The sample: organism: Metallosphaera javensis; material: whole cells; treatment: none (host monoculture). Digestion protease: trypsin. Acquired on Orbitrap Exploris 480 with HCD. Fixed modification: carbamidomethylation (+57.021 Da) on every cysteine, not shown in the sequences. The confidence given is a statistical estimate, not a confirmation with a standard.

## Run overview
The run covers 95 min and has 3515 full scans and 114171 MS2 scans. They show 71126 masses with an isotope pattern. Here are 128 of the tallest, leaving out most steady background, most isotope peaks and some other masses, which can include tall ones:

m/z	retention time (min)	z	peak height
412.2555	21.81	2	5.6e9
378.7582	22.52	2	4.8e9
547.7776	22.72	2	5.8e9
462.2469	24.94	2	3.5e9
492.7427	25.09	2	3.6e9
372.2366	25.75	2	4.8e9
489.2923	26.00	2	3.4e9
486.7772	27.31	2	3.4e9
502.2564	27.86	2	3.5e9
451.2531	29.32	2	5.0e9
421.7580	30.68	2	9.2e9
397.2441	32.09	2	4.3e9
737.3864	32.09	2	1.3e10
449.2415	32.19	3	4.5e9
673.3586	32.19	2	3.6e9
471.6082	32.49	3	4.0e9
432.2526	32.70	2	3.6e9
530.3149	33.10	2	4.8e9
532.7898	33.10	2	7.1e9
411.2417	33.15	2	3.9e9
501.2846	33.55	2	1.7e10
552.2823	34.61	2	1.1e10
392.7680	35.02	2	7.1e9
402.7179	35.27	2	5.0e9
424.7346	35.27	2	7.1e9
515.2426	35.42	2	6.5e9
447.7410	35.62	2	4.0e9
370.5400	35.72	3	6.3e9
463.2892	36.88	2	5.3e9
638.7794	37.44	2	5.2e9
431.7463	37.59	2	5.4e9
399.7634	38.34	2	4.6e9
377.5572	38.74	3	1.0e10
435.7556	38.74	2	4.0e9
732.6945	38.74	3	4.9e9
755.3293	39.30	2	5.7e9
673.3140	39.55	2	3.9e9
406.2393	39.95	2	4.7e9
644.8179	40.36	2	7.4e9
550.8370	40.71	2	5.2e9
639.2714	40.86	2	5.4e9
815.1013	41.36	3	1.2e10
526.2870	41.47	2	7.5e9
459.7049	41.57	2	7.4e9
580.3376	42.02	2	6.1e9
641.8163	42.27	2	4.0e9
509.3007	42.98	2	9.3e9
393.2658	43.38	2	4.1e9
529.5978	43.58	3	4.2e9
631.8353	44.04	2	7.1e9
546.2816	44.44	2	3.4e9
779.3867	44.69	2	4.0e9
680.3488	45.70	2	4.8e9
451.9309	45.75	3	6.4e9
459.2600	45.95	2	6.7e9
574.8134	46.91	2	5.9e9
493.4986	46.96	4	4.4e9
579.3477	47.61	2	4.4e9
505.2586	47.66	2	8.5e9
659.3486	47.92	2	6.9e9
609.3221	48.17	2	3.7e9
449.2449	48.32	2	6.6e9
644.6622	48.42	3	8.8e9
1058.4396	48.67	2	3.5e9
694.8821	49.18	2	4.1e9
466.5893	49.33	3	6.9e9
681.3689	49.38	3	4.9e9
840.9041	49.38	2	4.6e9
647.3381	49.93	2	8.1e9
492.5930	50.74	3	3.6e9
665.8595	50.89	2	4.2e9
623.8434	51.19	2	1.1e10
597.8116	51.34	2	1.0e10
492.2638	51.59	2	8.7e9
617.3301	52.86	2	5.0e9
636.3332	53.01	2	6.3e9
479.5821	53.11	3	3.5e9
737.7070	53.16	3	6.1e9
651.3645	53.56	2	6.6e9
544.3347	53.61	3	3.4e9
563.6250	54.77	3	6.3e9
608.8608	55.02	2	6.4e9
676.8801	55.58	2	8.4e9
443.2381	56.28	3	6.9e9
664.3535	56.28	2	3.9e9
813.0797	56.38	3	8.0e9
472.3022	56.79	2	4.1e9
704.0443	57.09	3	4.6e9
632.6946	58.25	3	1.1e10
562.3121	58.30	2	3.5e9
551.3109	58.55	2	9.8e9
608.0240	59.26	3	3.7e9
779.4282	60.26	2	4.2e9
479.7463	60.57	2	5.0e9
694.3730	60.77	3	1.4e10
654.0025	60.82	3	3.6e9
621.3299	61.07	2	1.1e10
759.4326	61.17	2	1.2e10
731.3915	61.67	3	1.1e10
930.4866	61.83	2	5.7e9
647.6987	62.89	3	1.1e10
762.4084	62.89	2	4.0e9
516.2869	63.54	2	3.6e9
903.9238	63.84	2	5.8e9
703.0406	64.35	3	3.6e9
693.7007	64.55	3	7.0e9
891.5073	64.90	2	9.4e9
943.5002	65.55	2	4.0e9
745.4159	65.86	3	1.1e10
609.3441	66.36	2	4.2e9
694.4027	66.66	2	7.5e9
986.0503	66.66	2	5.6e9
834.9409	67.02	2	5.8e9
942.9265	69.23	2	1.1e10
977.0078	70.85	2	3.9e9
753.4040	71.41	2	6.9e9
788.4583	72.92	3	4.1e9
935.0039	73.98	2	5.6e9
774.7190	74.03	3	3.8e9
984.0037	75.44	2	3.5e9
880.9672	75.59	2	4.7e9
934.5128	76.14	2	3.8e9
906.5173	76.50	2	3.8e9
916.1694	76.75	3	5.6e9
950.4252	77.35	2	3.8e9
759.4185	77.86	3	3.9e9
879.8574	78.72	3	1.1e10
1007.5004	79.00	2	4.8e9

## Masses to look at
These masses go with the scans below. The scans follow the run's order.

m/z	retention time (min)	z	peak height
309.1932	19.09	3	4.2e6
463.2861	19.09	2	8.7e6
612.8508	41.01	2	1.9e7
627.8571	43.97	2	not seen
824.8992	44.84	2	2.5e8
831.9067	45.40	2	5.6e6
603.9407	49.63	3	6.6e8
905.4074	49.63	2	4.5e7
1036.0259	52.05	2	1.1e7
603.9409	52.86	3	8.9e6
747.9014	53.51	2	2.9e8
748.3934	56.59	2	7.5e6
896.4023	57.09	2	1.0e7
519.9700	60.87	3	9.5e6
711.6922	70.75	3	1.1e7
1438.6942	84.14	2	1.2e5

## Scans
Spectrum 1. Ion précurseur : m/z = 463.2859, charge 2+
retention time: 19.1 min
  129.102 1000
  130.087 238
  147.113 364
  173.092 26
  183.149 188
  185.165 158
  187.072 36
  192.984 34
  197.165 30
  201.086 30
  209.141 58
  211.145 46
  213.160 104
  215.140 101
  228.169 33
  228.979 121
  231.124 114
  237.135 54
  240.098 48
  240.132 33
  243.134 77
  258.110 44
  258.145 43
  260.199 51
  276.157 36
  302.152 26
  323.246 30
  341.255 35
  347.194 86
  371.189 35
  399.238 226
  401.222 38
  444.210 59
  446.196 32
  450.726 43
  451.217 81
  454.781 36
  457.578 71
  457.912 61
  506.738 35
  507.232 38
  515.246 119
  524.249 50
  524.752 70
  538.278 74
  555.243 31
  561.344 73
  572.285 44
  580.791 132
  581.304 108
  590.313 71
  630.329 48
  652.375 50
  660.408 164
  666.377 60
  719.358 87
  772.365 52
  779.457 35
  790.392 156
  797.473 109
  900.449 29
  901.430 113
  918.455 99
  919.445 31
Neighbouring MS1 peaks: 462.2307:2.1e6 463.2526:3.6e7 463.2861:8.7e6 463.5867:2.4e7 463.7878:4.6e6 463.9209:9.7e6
Ion assignments: 147.113: y(1) +K | 260.199: y(2) +L | 561.344: y(5) +VMA | 660.408: y(6) +V | 797.473: y(7) +H | 399.238: y(7)^2 | 666.377: b(6) | 779.457: b(7) +L | 129.102: y(1)-H2O | 130.087: y(1)-NH3 | 454.781: precursor-NH3^2 | 302.152: internal VMA | 401.222: internal VVMA
Suggested sequence: KHVVMALK, probability 98%
Likely co-fragmented peptide: KVLEQAEKDAEK (3+, m/z 463.25): 228.169: b(2) | 276.157: y(2) | 341.255: b(3) | 347.194: y(3) | 590.313: y(5) | 719.358: y(6) | 790.392: y(7) | 918.455: y(8)

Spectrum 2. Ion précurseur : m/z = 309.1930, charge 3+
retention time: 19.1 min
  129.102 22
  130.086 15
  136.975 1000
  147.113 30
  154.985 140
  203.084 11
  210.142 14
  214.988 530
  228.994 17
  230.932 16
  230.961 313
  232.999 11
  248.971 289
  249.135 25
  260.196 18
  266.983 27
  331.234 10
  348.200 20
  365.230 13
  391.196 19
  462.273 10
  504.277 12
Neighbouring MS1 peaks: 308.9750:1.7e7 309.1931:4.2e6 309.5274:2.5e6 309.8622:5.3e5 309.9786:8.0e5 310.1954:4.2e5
Ion assignments: 147.113: y(1) +K | 260.196: y(2) +L | 331.234: y(3) +A | 462.273: y(4) +M | 365.230: b(3) +KHV | 129.102: y(1)-H2O | 130.086: y(1)-NH3 | 249.135: b(2)-NH3 | 348.200: b(3)-NH3
Suggested sequence: KHVVMALK, probability 90%

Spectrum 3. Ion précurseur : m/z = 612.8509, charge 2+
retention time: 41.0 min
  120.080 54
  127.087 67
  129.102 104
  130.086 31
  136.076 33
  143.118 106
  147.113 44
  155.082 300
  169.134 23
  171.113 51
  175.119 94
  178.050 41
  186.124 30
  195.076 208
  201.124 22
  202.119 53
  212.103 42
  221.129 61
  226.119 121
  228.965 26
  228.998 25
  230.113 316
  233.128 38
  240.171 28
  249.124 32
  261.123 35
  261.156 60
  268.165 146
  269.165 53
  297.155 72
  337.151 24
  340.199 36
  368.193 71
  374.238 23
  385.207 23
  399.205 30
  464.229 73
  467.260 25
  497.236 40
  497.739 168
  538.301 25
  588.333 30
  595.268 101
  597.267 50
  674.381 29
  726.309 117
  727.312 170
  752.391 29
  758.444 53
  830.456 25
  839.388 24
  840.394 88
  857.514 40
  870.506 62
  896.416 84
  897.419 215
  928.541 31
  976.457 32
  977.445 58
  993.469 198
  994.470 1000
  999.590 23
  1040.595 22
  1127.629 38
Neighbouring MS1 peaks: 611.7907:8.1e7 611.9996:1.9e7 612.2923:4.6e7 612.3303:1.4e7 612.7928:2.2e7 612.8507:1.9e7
Ion assignments: 147.113: y(1) +K | 261.156: y(2) +N | 374.238: y(3) +I | 588.333: y(5) +DV | 758.444: y(7) +AV | 857.514: y(8) +V | 928.541: y(9) +A | 999.590: y(10) +A | 1127.629: y(12) +GA | 155.082: b(2) +PG | 226.119: b(3) +A | 297.155: b(4) +A | 368.193: b(5) +A | 467.260: b(6) +V | 538.301: b(7) +A | 752.391: b(9) +VD | 129.102: y(1)-H2O | 130.086: y(1)-NH3 | 127.087: a(2) | 340.199: a(5) | 385.207: internal VAVD
Suggested sequence: PGAAAVAVDVINK, probability 99%

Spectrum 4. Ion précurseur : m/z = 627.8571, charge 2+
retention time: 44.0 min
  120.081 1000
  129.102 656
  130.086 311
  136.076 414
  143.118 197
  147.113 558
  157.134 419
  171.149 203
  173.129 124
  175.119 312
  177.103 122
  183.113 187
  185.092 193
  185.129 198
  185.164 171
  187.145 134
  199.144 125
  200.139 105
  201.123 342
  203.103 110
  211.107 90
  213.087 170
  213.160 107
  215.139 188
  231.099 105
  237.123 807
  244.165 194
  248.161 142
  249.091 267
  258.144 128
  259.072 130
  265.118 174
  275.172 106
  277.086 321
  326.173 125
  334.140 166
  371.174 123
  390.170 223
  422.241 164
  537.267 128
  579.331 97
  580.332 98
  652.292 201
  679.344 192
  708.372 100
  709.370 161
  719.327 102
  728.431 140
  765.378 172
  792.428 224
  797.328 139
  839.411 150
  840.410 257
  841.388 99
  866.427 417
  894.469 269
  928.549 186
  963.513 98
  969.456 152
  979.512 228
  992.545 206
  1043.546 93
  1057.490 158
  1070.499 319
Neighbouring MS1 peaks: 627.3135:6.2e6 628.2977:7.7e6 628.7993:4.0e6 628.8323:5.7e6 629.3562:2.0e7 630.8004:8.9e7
Ion assignments: no ion series assigned
Suggested sequence: none found

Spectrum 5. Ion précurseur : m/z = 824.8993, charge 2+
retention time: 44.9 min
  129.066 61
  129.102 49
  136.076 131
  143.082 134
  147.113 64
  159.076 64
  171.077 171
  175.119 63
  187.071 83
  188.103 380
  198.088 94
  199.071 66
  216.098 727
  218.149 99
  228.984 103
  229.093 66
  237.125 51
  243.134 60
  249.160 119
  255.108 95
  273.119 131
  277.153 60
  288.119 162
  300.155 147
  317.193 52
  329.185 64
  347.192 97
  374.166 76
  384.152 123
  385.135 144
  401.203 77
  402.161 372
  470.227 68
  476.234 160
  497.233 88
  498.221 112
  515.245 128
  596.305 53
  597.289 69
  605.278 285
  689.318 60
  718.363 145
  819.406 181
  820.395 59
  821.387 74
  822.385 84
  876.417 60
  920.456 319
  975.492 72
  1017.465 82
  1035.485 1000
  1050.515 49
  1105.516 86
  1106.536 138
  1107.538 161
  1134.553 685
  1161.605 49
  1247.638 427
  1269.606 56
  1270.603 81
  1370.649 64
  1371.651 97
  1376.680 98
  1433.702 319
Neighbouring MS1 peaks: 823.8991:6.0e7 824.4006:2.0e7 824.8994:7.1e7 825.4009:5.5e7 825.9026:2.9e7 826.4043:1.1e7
Ion assignments: 147.113: y(1) +K | 218.149: y(2) +A | 347.192: y(3) +E | 476.234: y(4) +E | 605.278: y(5) +E | 718.363: y(6) +I | 819.406: y(7) +T | 920.456: y(8) +T | 1035.485: y(9) +D | 1134.553: y(10) +V | 1247.638: y(11) +L | 1376.680: y(12) +E | 1433.702: y(13) +G | 216.098: b(2) +NT | 273.119: b(3) +G | 402.161: b(4) +E | 515.245: b(5) +L | 129.102: y(1)-H2O | 329.185: y(3)-H2O | 401.203: y(7)-H2O^2 | 1017.465: y(9)-H2O | 198.088: b(2)-H2O | 199.071: b(2)-NH3 | 255.108: b(3)-H2O | 384.152: b(4)-H2O | 385.135: b(4)-NH3 | 497.233: b(5)-H2O | 498.221: b(5)-NH3 | 596.305: b(6)-H2O | 597.289: b(6)-NH3 | 188.103: a(2) | 374.166: a(4) | 159.076: internal TG | 187.071: internal GE | 243.134: internal EL | 288.119: internal TGE | 300.155: internal GEL
Suggested sequence: NTGELVDTTIEEEAK, probability 99%

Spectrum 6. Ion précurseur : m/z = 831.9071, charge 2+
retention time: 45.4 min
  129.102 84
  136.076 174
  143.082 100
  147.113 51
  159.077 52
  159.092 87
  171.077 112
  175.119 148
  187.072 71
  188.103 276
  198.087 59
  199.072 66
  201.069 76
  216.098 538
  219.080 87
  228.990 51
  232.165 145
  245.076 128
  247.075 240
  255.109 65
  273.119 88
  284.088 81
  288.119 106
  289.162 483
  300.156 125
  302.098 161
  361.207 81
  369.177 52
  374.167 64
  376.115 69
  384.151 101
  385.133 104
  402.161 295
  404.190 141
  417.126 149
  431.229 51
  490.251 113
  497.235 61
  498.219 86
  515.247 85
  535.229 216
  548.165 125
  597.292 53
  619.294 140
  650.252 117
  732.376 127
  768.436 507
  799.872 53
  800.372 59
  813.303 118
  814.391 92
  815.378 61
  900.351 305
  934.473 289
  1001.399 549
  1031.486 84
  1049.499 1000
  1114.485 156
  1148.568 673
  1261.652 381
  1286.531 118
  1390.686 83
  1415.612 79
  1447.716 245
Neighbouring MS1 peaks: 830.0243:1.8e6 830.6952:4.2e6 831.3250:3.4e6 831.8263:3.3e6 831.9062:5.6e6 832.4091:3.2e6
Ion assignments: 147.113: y(1) +K | 361.207: y(3) +E[Methyl]A | 490.251: y(4) +E | 619.294: y(5) +E | 732.376: y(6) +I | 934.473: y(8) +TT | 1049.499: y(9) +D | 1148.568: y(10) +V | 1261.652: y(11) +L | 1390.686: y(12) +E | 1447.716: y(13) +G | 216.098: b(2) +NT | 273.119: b(3) +G | 402.161: b(4) +E | 515.247: b(5) +L | 129.102: y(1)-H2O | 1031.486: y(9)-H2O | 198.087: b(2)-H2O | 199.072: b(2)-NH3 | 255.109: b(3)-H2O | 384.151: b(4)-H2O | 385.133: b(4)-NH3 | 497.235: b(5)-H2O | 498.219: b(5)-NH3 | 597.292: b(6)-NH3 | 188.103: a(2) | 374.167: a(4) | 159.077: internal TG | 187.072: internal GE | 288.119: internal TGE | 300.156: internal GEL
Suggested sequence: NTGELVDTTIEEE[Methyl]AK, probability 45%

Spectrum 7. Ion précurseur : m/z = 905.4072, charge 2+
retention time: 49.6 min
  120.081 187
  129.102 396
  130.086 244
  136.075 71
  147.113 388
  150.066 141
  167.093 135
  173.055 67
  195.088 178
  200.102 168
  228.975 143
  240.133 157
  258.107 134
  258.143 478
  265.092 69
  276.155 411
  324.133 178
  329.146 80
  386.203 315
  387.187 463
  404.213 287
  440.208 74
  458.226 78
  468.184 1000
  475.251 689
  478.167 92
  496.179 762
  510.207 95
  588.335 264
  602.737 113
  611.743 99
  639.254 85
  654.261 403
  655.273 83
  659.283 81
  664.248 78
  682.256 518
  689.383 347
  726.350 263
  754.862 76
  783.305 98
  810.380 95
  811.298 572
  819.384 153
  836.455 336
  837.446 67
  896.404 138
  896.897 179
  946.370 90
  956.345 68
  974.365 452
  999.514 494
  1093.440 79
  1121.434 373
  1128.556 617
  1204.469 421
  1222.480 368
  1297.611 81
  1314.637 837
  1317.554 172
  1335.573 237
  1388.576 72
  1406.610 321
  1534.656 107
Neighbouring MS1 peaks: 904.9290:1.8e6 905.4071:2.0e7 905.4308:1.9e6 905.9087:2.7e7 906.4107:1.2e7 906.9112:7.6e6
Ion assignments: 147.113: y(1) +K | 276.155: y(2) +E | 404.213: y(3) +Q | 475.251: y(4) +A | 588.335: y(5) +L | 689.383: y(6) +T | 836.455: y(7) +F | 999.514: y(8) +Y | 1128.556: y(9) +E | 1314.637: y(10) +W | 726.350: y(11)^2 +H | 754.862: y(12)^2 +G | 819.384: y(13)^2 +E | 173.055: b(2) +GD | 496.179: b(5) +EGH | 682.256: b(6) +W | 811.298: b(7) +E | 974.365: b(8) +Y | 1121.434: b(9) +F | 1222.480: b(10) +T | 611.743: b(10)^2 | 1335.573: b(11) +L | 1406.610: b(12) +A | 1534.656: b(13) +Q | 129.102: y(1)-H2O | 130.086: y(1)-NH3 | 258.143: y(2)-H2O | 386.203: y(3)-H2O | 387.187: y(3)-NH3 | 458.226: y(4)-NH3 | 1297.611: y(10)-NH3 | 810.380: y(13)-H2O^2 | 478.167: b(5)-H2O | 664.248: b(6)-H2O | 956.345: b(8)-H2O | 1204.469: b(10)-H2O | 602.737: b(10)-H2O^2 | 1317.554: b(11)-H2O | 659.283: b(11)-H2O^2 | 468.184: a(5) | 654.261: a(6) | 783.305: a(7) | 946.370: a(8) | 1093.440: a(9) | 896.404: precursor-H2O^2 | 896.897: precursor-NH3^2 | 167.093: internal GH-CO | 195.088: internal GH | 200.102: internal AQ | 258.107: internal QE | 329.146: internal AQE | 510.207: internal EGHW | 120.081: immonium F | 136.075: immonium Y
Suggested sequence: GDEGHWEYFTLAQEK, probability 99%

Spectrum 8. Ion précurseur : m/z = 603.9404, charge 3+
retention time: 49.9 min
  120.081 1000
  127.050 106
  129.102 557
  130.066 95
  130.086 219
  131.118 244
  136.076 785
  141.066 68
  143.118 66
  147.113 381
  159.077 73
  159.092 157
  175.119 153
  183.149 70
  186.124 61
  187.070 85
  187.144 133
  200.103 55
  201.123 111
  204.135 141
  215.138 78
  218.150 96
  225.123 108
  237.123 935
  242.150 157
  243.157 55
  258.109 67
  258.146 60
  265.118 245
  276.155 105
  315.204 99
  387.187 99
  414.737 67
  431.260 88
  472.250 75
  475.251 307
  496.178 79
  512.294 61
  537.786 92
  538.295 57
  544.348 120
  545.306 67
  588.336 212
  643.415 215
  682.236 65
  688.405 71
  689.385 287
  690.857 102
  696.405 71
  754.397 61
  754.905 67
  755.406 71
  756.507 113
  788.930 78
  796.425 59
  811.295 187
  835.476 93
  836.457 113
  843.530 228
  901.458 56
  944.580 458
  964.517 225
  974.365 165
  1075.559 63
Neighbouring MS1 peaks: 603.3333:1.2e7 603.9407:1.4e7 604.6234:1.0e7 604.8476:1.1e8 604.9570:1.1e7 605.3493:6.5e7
Same neutral mass as scan 7, at another charge and at about the same time. Recurring here: that scan's b(7), b(8), y(1), y(2), y(4), y(5), y(6) and y(7).
Ion assignments: 147.113: y(1) +K | 276.155: y(2) +E | 475.251: y(4) +AQ | 588.336: y(5) +L | 689.385: y(6) +T | 836.457: y(7) +F | 496.178: b(5) | 811.295: b(7) +WE | 974.365: b(8) +Y | 129.102: y(1)-H2O | 130.086: y(1)-NH3 | 258.146: y(2)-H2O | 130.066: y(2)-NH3^2 | 387.187: y(3)-NH3 | 120.081: immonium F | 136.076: immonium Y | 159.092: immonium W
Suggested sequence: GDEGHWEYFTLAQEK, probability 99%
Likely co-fragmented peptide: TYTSIVLNAVK (2+, m/z 604.85): 265.118: b(2) | 431.260: y(4) | 544.348: y(5) | 643.415: y(6) | 843.530: y(8) | 944.580: y(9)

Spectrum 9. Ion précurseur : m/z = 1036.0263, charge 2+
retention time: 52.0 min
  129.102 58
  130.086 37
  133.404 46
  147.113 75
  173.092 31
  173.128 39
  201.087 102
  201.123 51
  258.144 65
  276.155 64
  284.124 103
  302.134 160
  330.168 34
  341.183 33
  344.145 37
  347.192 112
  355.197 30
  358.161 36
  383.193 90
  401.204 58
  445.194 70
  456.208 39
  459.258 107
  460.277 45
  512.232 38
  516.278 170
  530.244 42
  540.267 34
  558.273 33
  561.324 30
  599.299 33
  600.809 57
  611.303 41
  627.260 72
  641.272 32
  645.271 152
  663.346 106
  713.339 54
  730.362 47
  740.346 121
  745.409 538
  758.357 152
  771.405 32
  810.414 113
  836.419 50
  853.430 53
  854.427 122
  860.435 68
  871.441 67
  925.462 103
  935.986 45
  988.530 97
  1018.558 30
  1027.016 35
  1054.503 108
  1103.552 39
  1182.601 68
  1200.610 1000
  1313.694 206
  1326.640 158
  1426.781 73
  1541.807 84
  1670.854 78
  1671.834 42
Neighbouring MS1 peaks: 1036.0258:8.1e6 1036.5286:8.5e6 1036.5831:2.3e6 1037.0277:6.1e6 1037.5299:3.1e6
Ion assignments: 147.113: y(1) +K | 276.155: y(2) +E | 347.192: y(3) +A | 460.277: y(4) +L | 1541.807: y(14) | 771.405: y(14)^2 | 935.986: y(17)^2 +TLD | 201.087: b(2) +AE | 302.134: b(3) +T | 530.244: b(5) +LD | 129.102: y(1)-H2O | 130.086: y(1)-NH3 | 258.144: y(2)-H2O | 330.168: y(3)-NH3 | 284.124: b(3)-H2O | 512.232: b(5)-H2O | 641.272: b(6)-H2O | 854.427: b(16)-NH3^2 | 173.092: a(2) | 1027.016: precursor-H2O^2 | 341.183: internal PDK | 358.161: internal LDE | 401.204: internal SLAE | 456.208: internal PDKD
Suggested sequence: AETLDELLPDKDPSSLAEK, probability 65% or AETLEDLLPDKDPSSLAEK, probability 10%
These differ by one swap of neighbours.

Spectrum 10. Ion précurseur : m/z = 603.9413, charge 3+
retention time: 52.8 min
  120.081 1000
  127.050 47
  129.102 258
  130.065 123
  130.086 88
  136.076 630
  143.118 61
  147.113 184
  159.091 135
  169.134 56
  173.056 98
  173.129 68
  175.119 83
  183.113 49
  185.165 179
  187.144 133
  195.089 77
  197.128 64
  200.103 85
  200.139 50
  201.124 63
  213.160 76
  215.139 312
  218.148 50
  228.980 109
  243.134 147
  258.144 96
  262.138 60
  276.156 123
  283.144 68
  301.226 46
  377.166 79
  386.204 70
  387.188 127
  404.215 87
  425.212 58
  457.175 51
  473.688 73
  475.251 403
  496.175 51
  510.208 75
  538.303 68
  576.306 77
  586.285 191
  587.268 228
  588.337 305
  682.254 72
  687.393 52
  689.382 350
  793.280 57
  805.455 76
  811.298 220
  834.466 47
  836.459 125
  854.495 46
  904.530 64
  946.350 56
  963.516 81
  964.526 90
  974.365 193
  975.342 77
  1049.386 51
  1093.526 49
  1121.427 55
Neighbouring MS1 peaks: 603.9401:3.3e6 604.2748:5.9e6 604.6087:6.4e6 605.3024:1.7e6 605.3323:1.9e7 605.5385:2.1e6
The same neutral mass as scan 7, at another charge, but 3 min later. Shared peaks include scan 7's b(9), y(1), y(2), y(3), y(4), y(5), y(6) and y(7).
Ion assignments: 147.113: y(1) +K | 276.156: y(2) +E | 404.215: y(3) +Q | 475.251: y(4) +A | 588.337: y(5) +L | 689.382: y(6) +T | 836.459: y(7) +F | 173.056: b(2) +GD | 496.175: b(5) +EGH | 682.254: b(6) +W | 811.298: b(7) +E | 974.365: b(8) +Y | 1121.427: b(9) +F | 129.102: y(1)-H2O | 130.086: y(1)-NH3 | 258.144: y(2)-H2O | 386.204: y(3)-H2O | 387.188: y(3)-NH3 | 793.280: b(7)-H2O | 187.144: internal TL-CO | 195.089: internal GH | 197.128: internal TL-H2O | 200.103: internal AQ | 215.139: internal TL | 510.208: internal EGHW | 120.081: immonium F | 136.076: immonium Y | 159.091: immonium W
Suggested sequence: GDEGHWEYFTLAQEK, probability 99%

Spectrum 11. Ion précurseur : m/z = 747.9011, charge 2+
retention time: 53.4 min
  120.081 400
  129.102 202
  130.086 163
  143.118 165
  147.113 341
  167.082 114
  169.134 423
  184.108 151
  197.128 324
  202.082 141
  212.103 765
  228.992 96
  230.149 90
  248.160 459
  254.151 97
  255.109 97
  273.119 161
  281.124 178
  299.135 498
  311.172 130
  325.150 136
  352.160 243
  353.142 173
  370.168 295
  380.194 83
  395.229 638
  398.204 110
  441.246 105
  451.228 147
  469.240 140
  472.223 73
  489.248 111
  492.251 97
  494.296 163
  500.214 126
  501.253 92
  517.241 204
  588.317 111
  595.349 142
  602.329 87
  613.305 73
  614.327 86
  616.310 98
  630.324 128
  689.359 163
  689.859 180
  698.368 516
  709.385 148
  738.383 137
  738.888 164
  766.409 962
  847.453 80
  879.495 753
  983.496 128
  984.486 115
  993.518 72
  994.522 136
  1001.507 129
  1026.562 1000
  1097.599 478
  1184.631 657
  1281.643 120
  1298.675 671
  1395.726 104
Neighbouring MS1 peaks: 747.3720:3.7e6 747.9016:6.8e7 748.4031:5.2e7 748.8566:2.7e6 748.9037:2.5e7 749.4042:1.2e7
Ion assignments: 147.113: y(1) +K | 248.160: y(2) +T | 395.229: y(3) +F | 494.296: y(4) +V | 595.349: y(5) +T | 709.385: y(6) +N | 766.409: y(7) +G | 879.495: y(8) +L | 1026.562: y(9) +F | 1097.599: y(10) +A | 1184.631: y(11) +S | 1298.675: y(12) +N | 1395.726: y(13) +P | 698.368: y(13)^2 | 197.128: b(2) +VP | 311.172: b(3) +N | 398.204: b(4) +S | 469.240: b(5) +A | 616.310: b(6) +F | 1001.507: b(10) | 129.102: y(1)-H2O | 130.086: y(1)-NH3 | 230.149: y(2)-H2O | 1281.643: y(12)-NH3 | 689.359: y(13)-H2O^2 | 689.859: y(13)-NH3^2 | 380.194: b(4)-H2O | 451.228: b(5)-H2O | 983.496: b(10)-H2O | 984.486: b(10)-NH3 | 169.134: a(2) | 441.246: a(5) | 588.317: a(6) | 184.108: internal PN-CO | 202.082: internal NS | 212.103: internal PN | 255.109: internal NSA-H2O | 273.119: internal NSA | 281.124: internal PNS-H2O | 299.135: internal PNS | 517.241: internal PNSAF | 630.324: internal PNSAFL | 120.081: immonium F
Suggested sequence: VPNSAFLGNTVFTK, probability 99%

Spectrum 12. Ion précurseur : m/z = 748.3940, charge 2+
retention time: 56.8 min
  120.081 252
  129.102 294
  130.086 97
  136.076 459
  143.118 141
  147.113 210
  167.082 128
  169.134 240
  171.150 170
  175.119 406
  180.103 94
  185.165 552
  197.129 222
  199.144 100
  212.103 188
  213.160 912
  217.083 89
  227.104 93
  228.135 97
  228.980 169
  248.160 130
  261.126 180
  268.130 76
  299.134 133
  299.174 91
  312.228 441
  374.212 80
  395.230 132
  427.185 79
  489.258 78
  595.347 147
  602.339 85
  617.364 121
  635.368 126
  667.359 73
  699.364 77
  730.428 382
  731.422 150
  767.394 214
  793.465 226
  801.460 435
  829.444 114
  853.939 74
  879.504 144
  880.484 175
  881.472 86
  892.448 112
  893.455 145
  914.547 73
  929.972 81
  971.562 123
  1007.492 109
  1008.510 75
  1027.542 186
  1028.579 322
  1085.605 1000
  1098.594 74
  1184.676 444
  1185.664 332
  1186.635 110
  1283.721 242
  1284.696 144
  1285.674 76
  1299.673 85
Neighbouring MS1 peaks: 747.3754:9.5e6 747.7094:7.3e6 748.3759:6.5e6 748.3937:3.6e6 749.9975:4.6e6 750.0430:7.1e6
Relative to scan 11, the neutral mass is about 0.99 Da heavier. Shared peaks include that scan's b(2), y(1), y(2), y(3) and y(5). Shifted by that mass: that scan's y(7) to 767.394, y(8) to 880.484, y(9) to 1027.542, y(10) to 1098.594, y(12) to 1299.673.
Ion assignments: 147.113: y(1) +K | 248.160: y(2) +T | 395.230: y(3) +F | 595.347: y(5) +TV | 767.394: y(7) +GN[Deamidated] | 880.484: y(8) +L | 1027.542: y(9) +F | 1098.594: y(10) +A | 1299.673: y(12) +NS | 197.129: b(2) +VP | 129.102: y(1)-H2O | 130.086: y(1)-NH3 | 169.134: a(2) | 120.081: immonium F
Suggested sequence: VPNSAFLGN[Deamidated]TVFTK, probability 98%

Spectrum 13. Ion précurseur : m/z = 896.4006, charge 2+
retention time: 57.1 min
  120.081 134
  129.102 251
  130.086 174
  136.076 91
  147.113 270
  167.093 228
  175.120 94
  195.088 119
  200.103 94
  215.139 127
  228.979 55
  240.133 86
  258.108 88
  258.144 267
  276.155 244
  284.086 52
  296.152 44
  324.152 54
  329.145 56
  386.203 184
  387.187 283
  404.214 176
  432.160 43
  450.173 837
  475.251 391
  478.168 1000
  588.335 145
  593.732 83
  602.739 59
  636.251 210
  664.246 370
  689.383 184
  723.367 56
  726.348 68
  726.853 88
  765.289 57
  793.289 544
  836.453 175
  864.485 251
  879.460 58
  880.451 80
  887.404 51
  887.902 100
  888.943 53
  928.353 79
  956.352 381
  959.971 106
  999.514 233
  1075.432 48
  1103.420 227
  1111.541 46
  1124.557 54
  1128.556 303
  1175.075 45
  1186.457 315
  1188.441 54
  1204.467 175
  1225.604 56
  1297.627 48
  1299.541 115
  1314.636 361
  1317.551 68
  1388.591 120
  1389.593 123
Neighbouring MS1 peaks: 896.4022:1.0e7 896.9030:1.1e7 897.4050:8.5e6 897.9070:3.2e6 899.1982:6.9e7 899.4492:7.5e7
Compared with scan 8, this peptide measures about 18.01 Da lighter. Shared peaks include that scan's y(1), y(2), y(4), y(5), y(6) and y(7). Moved by the same mass: that scan's b(5) to 478.168, b(7) to 793.289, b(8) to 956.352.
Ion assignments: 147.113: y(1) +K | 276.155: y(2) +E | 404.214: y(3) +Q | 475.251: y(4) +A | 588.335: y(5) +L | 689.383: y(6) +T | 836.453: y(7) +F | 999.514: y(8) +Y | 1128.556: y(9) +E | 1314.636: y(10) +W | 726.348: y(11)^2 +H | 284.086: b(3) +GD[Dehydrated]E | 478.168: b(5) +GH | 664.246: b(6) +W | 793.289: b(7) +E | 956.352: b(8) +Y | 1103.420: b(9) +F | 1204.467: b(10) +T | 602.739: b(10)^2 | 1317.551: b(11) +L | 1388.591: b(12) +A | 129.102: y(1)-H2O | 130.086: y(1)-NH3 | 258.144: y(2)-H2O | 386.203: y(3)-H2O | 387.187: y(3)-NH3 | 1186.457: b(10)-H2O | 593.732: b(10)-H2O^2 | 1299.541: b(11)-H2O | 450.173: a(5) | 636.251: a(6) | 765.289: a(7) | 928.353: a(8) | 1075.432: a(9) | 887.404: precursor-H2O^2 | 167.093: internal GH-CO | 195.088: internal GH | 200.103: internal AQ | 215.139: internal TL | 258.108: internal QE | 329.145: internal AQE | 120.081: immonium F | 136.076: immonium Y | 726.853: y(11)^2 iso1 | 887.902: precursor-H2O^2 iso1 | 1389.593: b(12) iso1
Suggested sequence: GD[Dehydrated]EGHWEYFTLAQEK, probability 55% or GDE[Dehydrated]GHWEYFTLAQEK, probability 35%
These differ only in where the modification sits.

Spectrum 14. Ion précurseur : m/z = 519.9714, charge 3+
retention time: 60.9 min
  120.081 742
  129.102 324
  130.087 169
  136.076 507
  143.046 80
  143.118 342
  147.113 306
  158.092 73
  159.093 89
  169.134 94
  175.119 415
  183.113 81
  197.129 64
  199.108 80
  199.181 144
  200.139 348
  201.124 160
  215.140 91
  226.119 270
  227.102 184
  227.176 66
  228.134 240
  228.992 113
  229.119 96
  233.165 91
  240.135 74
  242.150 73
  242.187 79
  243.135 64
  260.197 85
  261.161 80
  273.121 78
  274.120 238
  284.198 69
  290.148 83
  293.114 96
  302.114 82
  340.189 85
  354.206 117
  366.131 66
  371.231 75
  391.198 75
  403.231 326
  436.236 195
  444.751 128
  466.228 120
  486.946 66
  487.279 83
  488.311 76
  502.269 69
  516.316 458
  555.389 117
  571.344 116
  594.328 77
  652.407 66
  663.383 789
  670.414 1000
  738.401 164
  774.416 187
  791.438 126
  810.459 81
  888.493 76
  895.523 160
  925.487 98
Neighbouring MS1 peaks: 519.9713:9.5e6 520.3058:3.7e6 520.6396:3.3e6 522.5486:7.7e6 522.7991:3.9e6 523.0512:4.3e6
Ion assignments: no ion series assigned
Suggested sequence: no peptide assigned

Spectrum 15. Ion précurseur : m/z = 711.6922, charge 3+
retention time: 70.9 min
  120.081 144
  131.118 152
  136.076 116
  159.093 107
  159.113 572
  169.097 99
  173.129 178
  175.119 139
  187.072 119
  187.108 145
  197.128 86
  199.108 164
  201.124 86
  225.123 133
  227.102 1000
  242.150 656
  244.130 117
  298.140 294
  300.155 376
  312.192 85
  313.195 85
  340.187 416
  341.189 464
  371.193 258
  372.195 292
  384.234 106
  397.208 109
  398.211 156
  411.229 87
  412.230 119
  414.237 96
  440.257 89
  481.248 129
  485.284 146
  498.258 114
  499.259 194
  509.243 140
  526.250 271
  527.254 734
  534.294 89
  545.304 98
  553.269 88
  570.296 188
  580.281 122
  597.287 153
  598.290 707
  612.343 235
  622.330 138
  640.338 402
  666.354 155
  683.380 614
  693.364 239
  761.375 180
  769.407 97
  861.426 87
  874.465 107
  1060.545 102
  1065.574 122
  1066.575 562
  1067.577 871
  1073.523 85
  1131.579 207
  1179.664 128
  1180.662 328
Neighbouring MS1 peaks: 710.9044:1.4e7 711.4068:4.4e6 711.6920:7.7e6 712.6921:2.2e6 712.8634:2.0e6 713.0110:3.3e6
Ion assignments: 175.119: y(1) +R | 545.304: y(4) +IEQ | 761.375: y(6) +TD | 874.465: y(7) +L | 1060.545: y(8) +W | 1131.579: y(9) +A | 187.108: b(2) +SV | 1073.523: b(10) | 169.097: b(2)-H2O | 159.113: a(2) | 136.076: immonium Y | 159.093: immonium W
Suggested sequence: SVDSIYSHIAWLTDIEQR, probability 90%

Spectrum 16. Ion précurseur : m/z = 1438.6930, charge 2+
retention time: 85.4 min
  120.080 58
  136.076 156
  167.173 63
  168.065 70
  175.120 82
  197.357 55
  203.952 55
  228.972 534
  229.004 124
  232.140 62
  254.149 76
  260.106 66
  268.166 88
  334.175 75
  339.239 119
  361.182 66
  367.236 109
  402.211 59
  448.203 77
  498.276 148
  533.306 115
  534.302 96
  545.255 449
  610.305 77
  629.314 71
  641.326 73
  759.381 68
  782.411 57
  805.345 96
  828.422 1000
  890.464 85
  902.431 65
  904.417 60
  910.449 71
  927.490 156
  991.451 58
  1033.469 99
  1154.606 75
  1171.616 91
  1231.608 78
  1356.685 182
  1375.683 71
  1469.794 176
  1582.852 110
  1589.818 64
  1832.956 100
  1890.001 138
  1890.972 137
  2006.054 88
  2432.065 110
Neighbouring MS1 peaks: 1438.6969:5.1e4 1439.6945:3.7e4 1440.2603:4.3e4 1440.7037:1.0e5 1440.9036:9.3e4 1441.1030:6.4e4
Ion assignments: no ion series assigned
Suggested sequence: not identified

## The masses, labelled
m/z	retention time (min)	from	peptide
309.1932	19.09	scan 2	KHVVMALK
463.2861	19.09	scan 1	KHVVMALK
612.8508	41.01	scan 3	PGAAAVAVDVINK
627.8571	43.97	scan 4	unknown
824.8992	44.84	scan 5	NTGELVDTTIEEEAK
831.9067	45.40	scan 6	NTGELVDTTIEEE[Methyl]AK (only a guess)
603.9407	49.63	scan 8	GDEGHWEYFTLAQEK
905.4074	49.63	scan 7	GDEGHWEYFTLAQEK
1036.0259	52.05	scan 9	AETLDELLPDKDPSSLAEK (uncertain)
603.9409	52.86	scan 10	GDEGHWEYFTLAQEK
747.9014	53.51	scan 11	VPNSAFLGNTVFTK
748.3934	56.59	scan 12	VPNSAFLGN[Deamidated]TVFTK
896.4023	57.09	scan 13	GD[Dehydrated]EGHWEYFTLAQEK (site uncertain)
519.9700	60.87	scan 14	unknown
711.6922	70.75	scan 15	SVDSIYSHIAWLTDIEQR
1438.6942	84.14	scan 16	unknown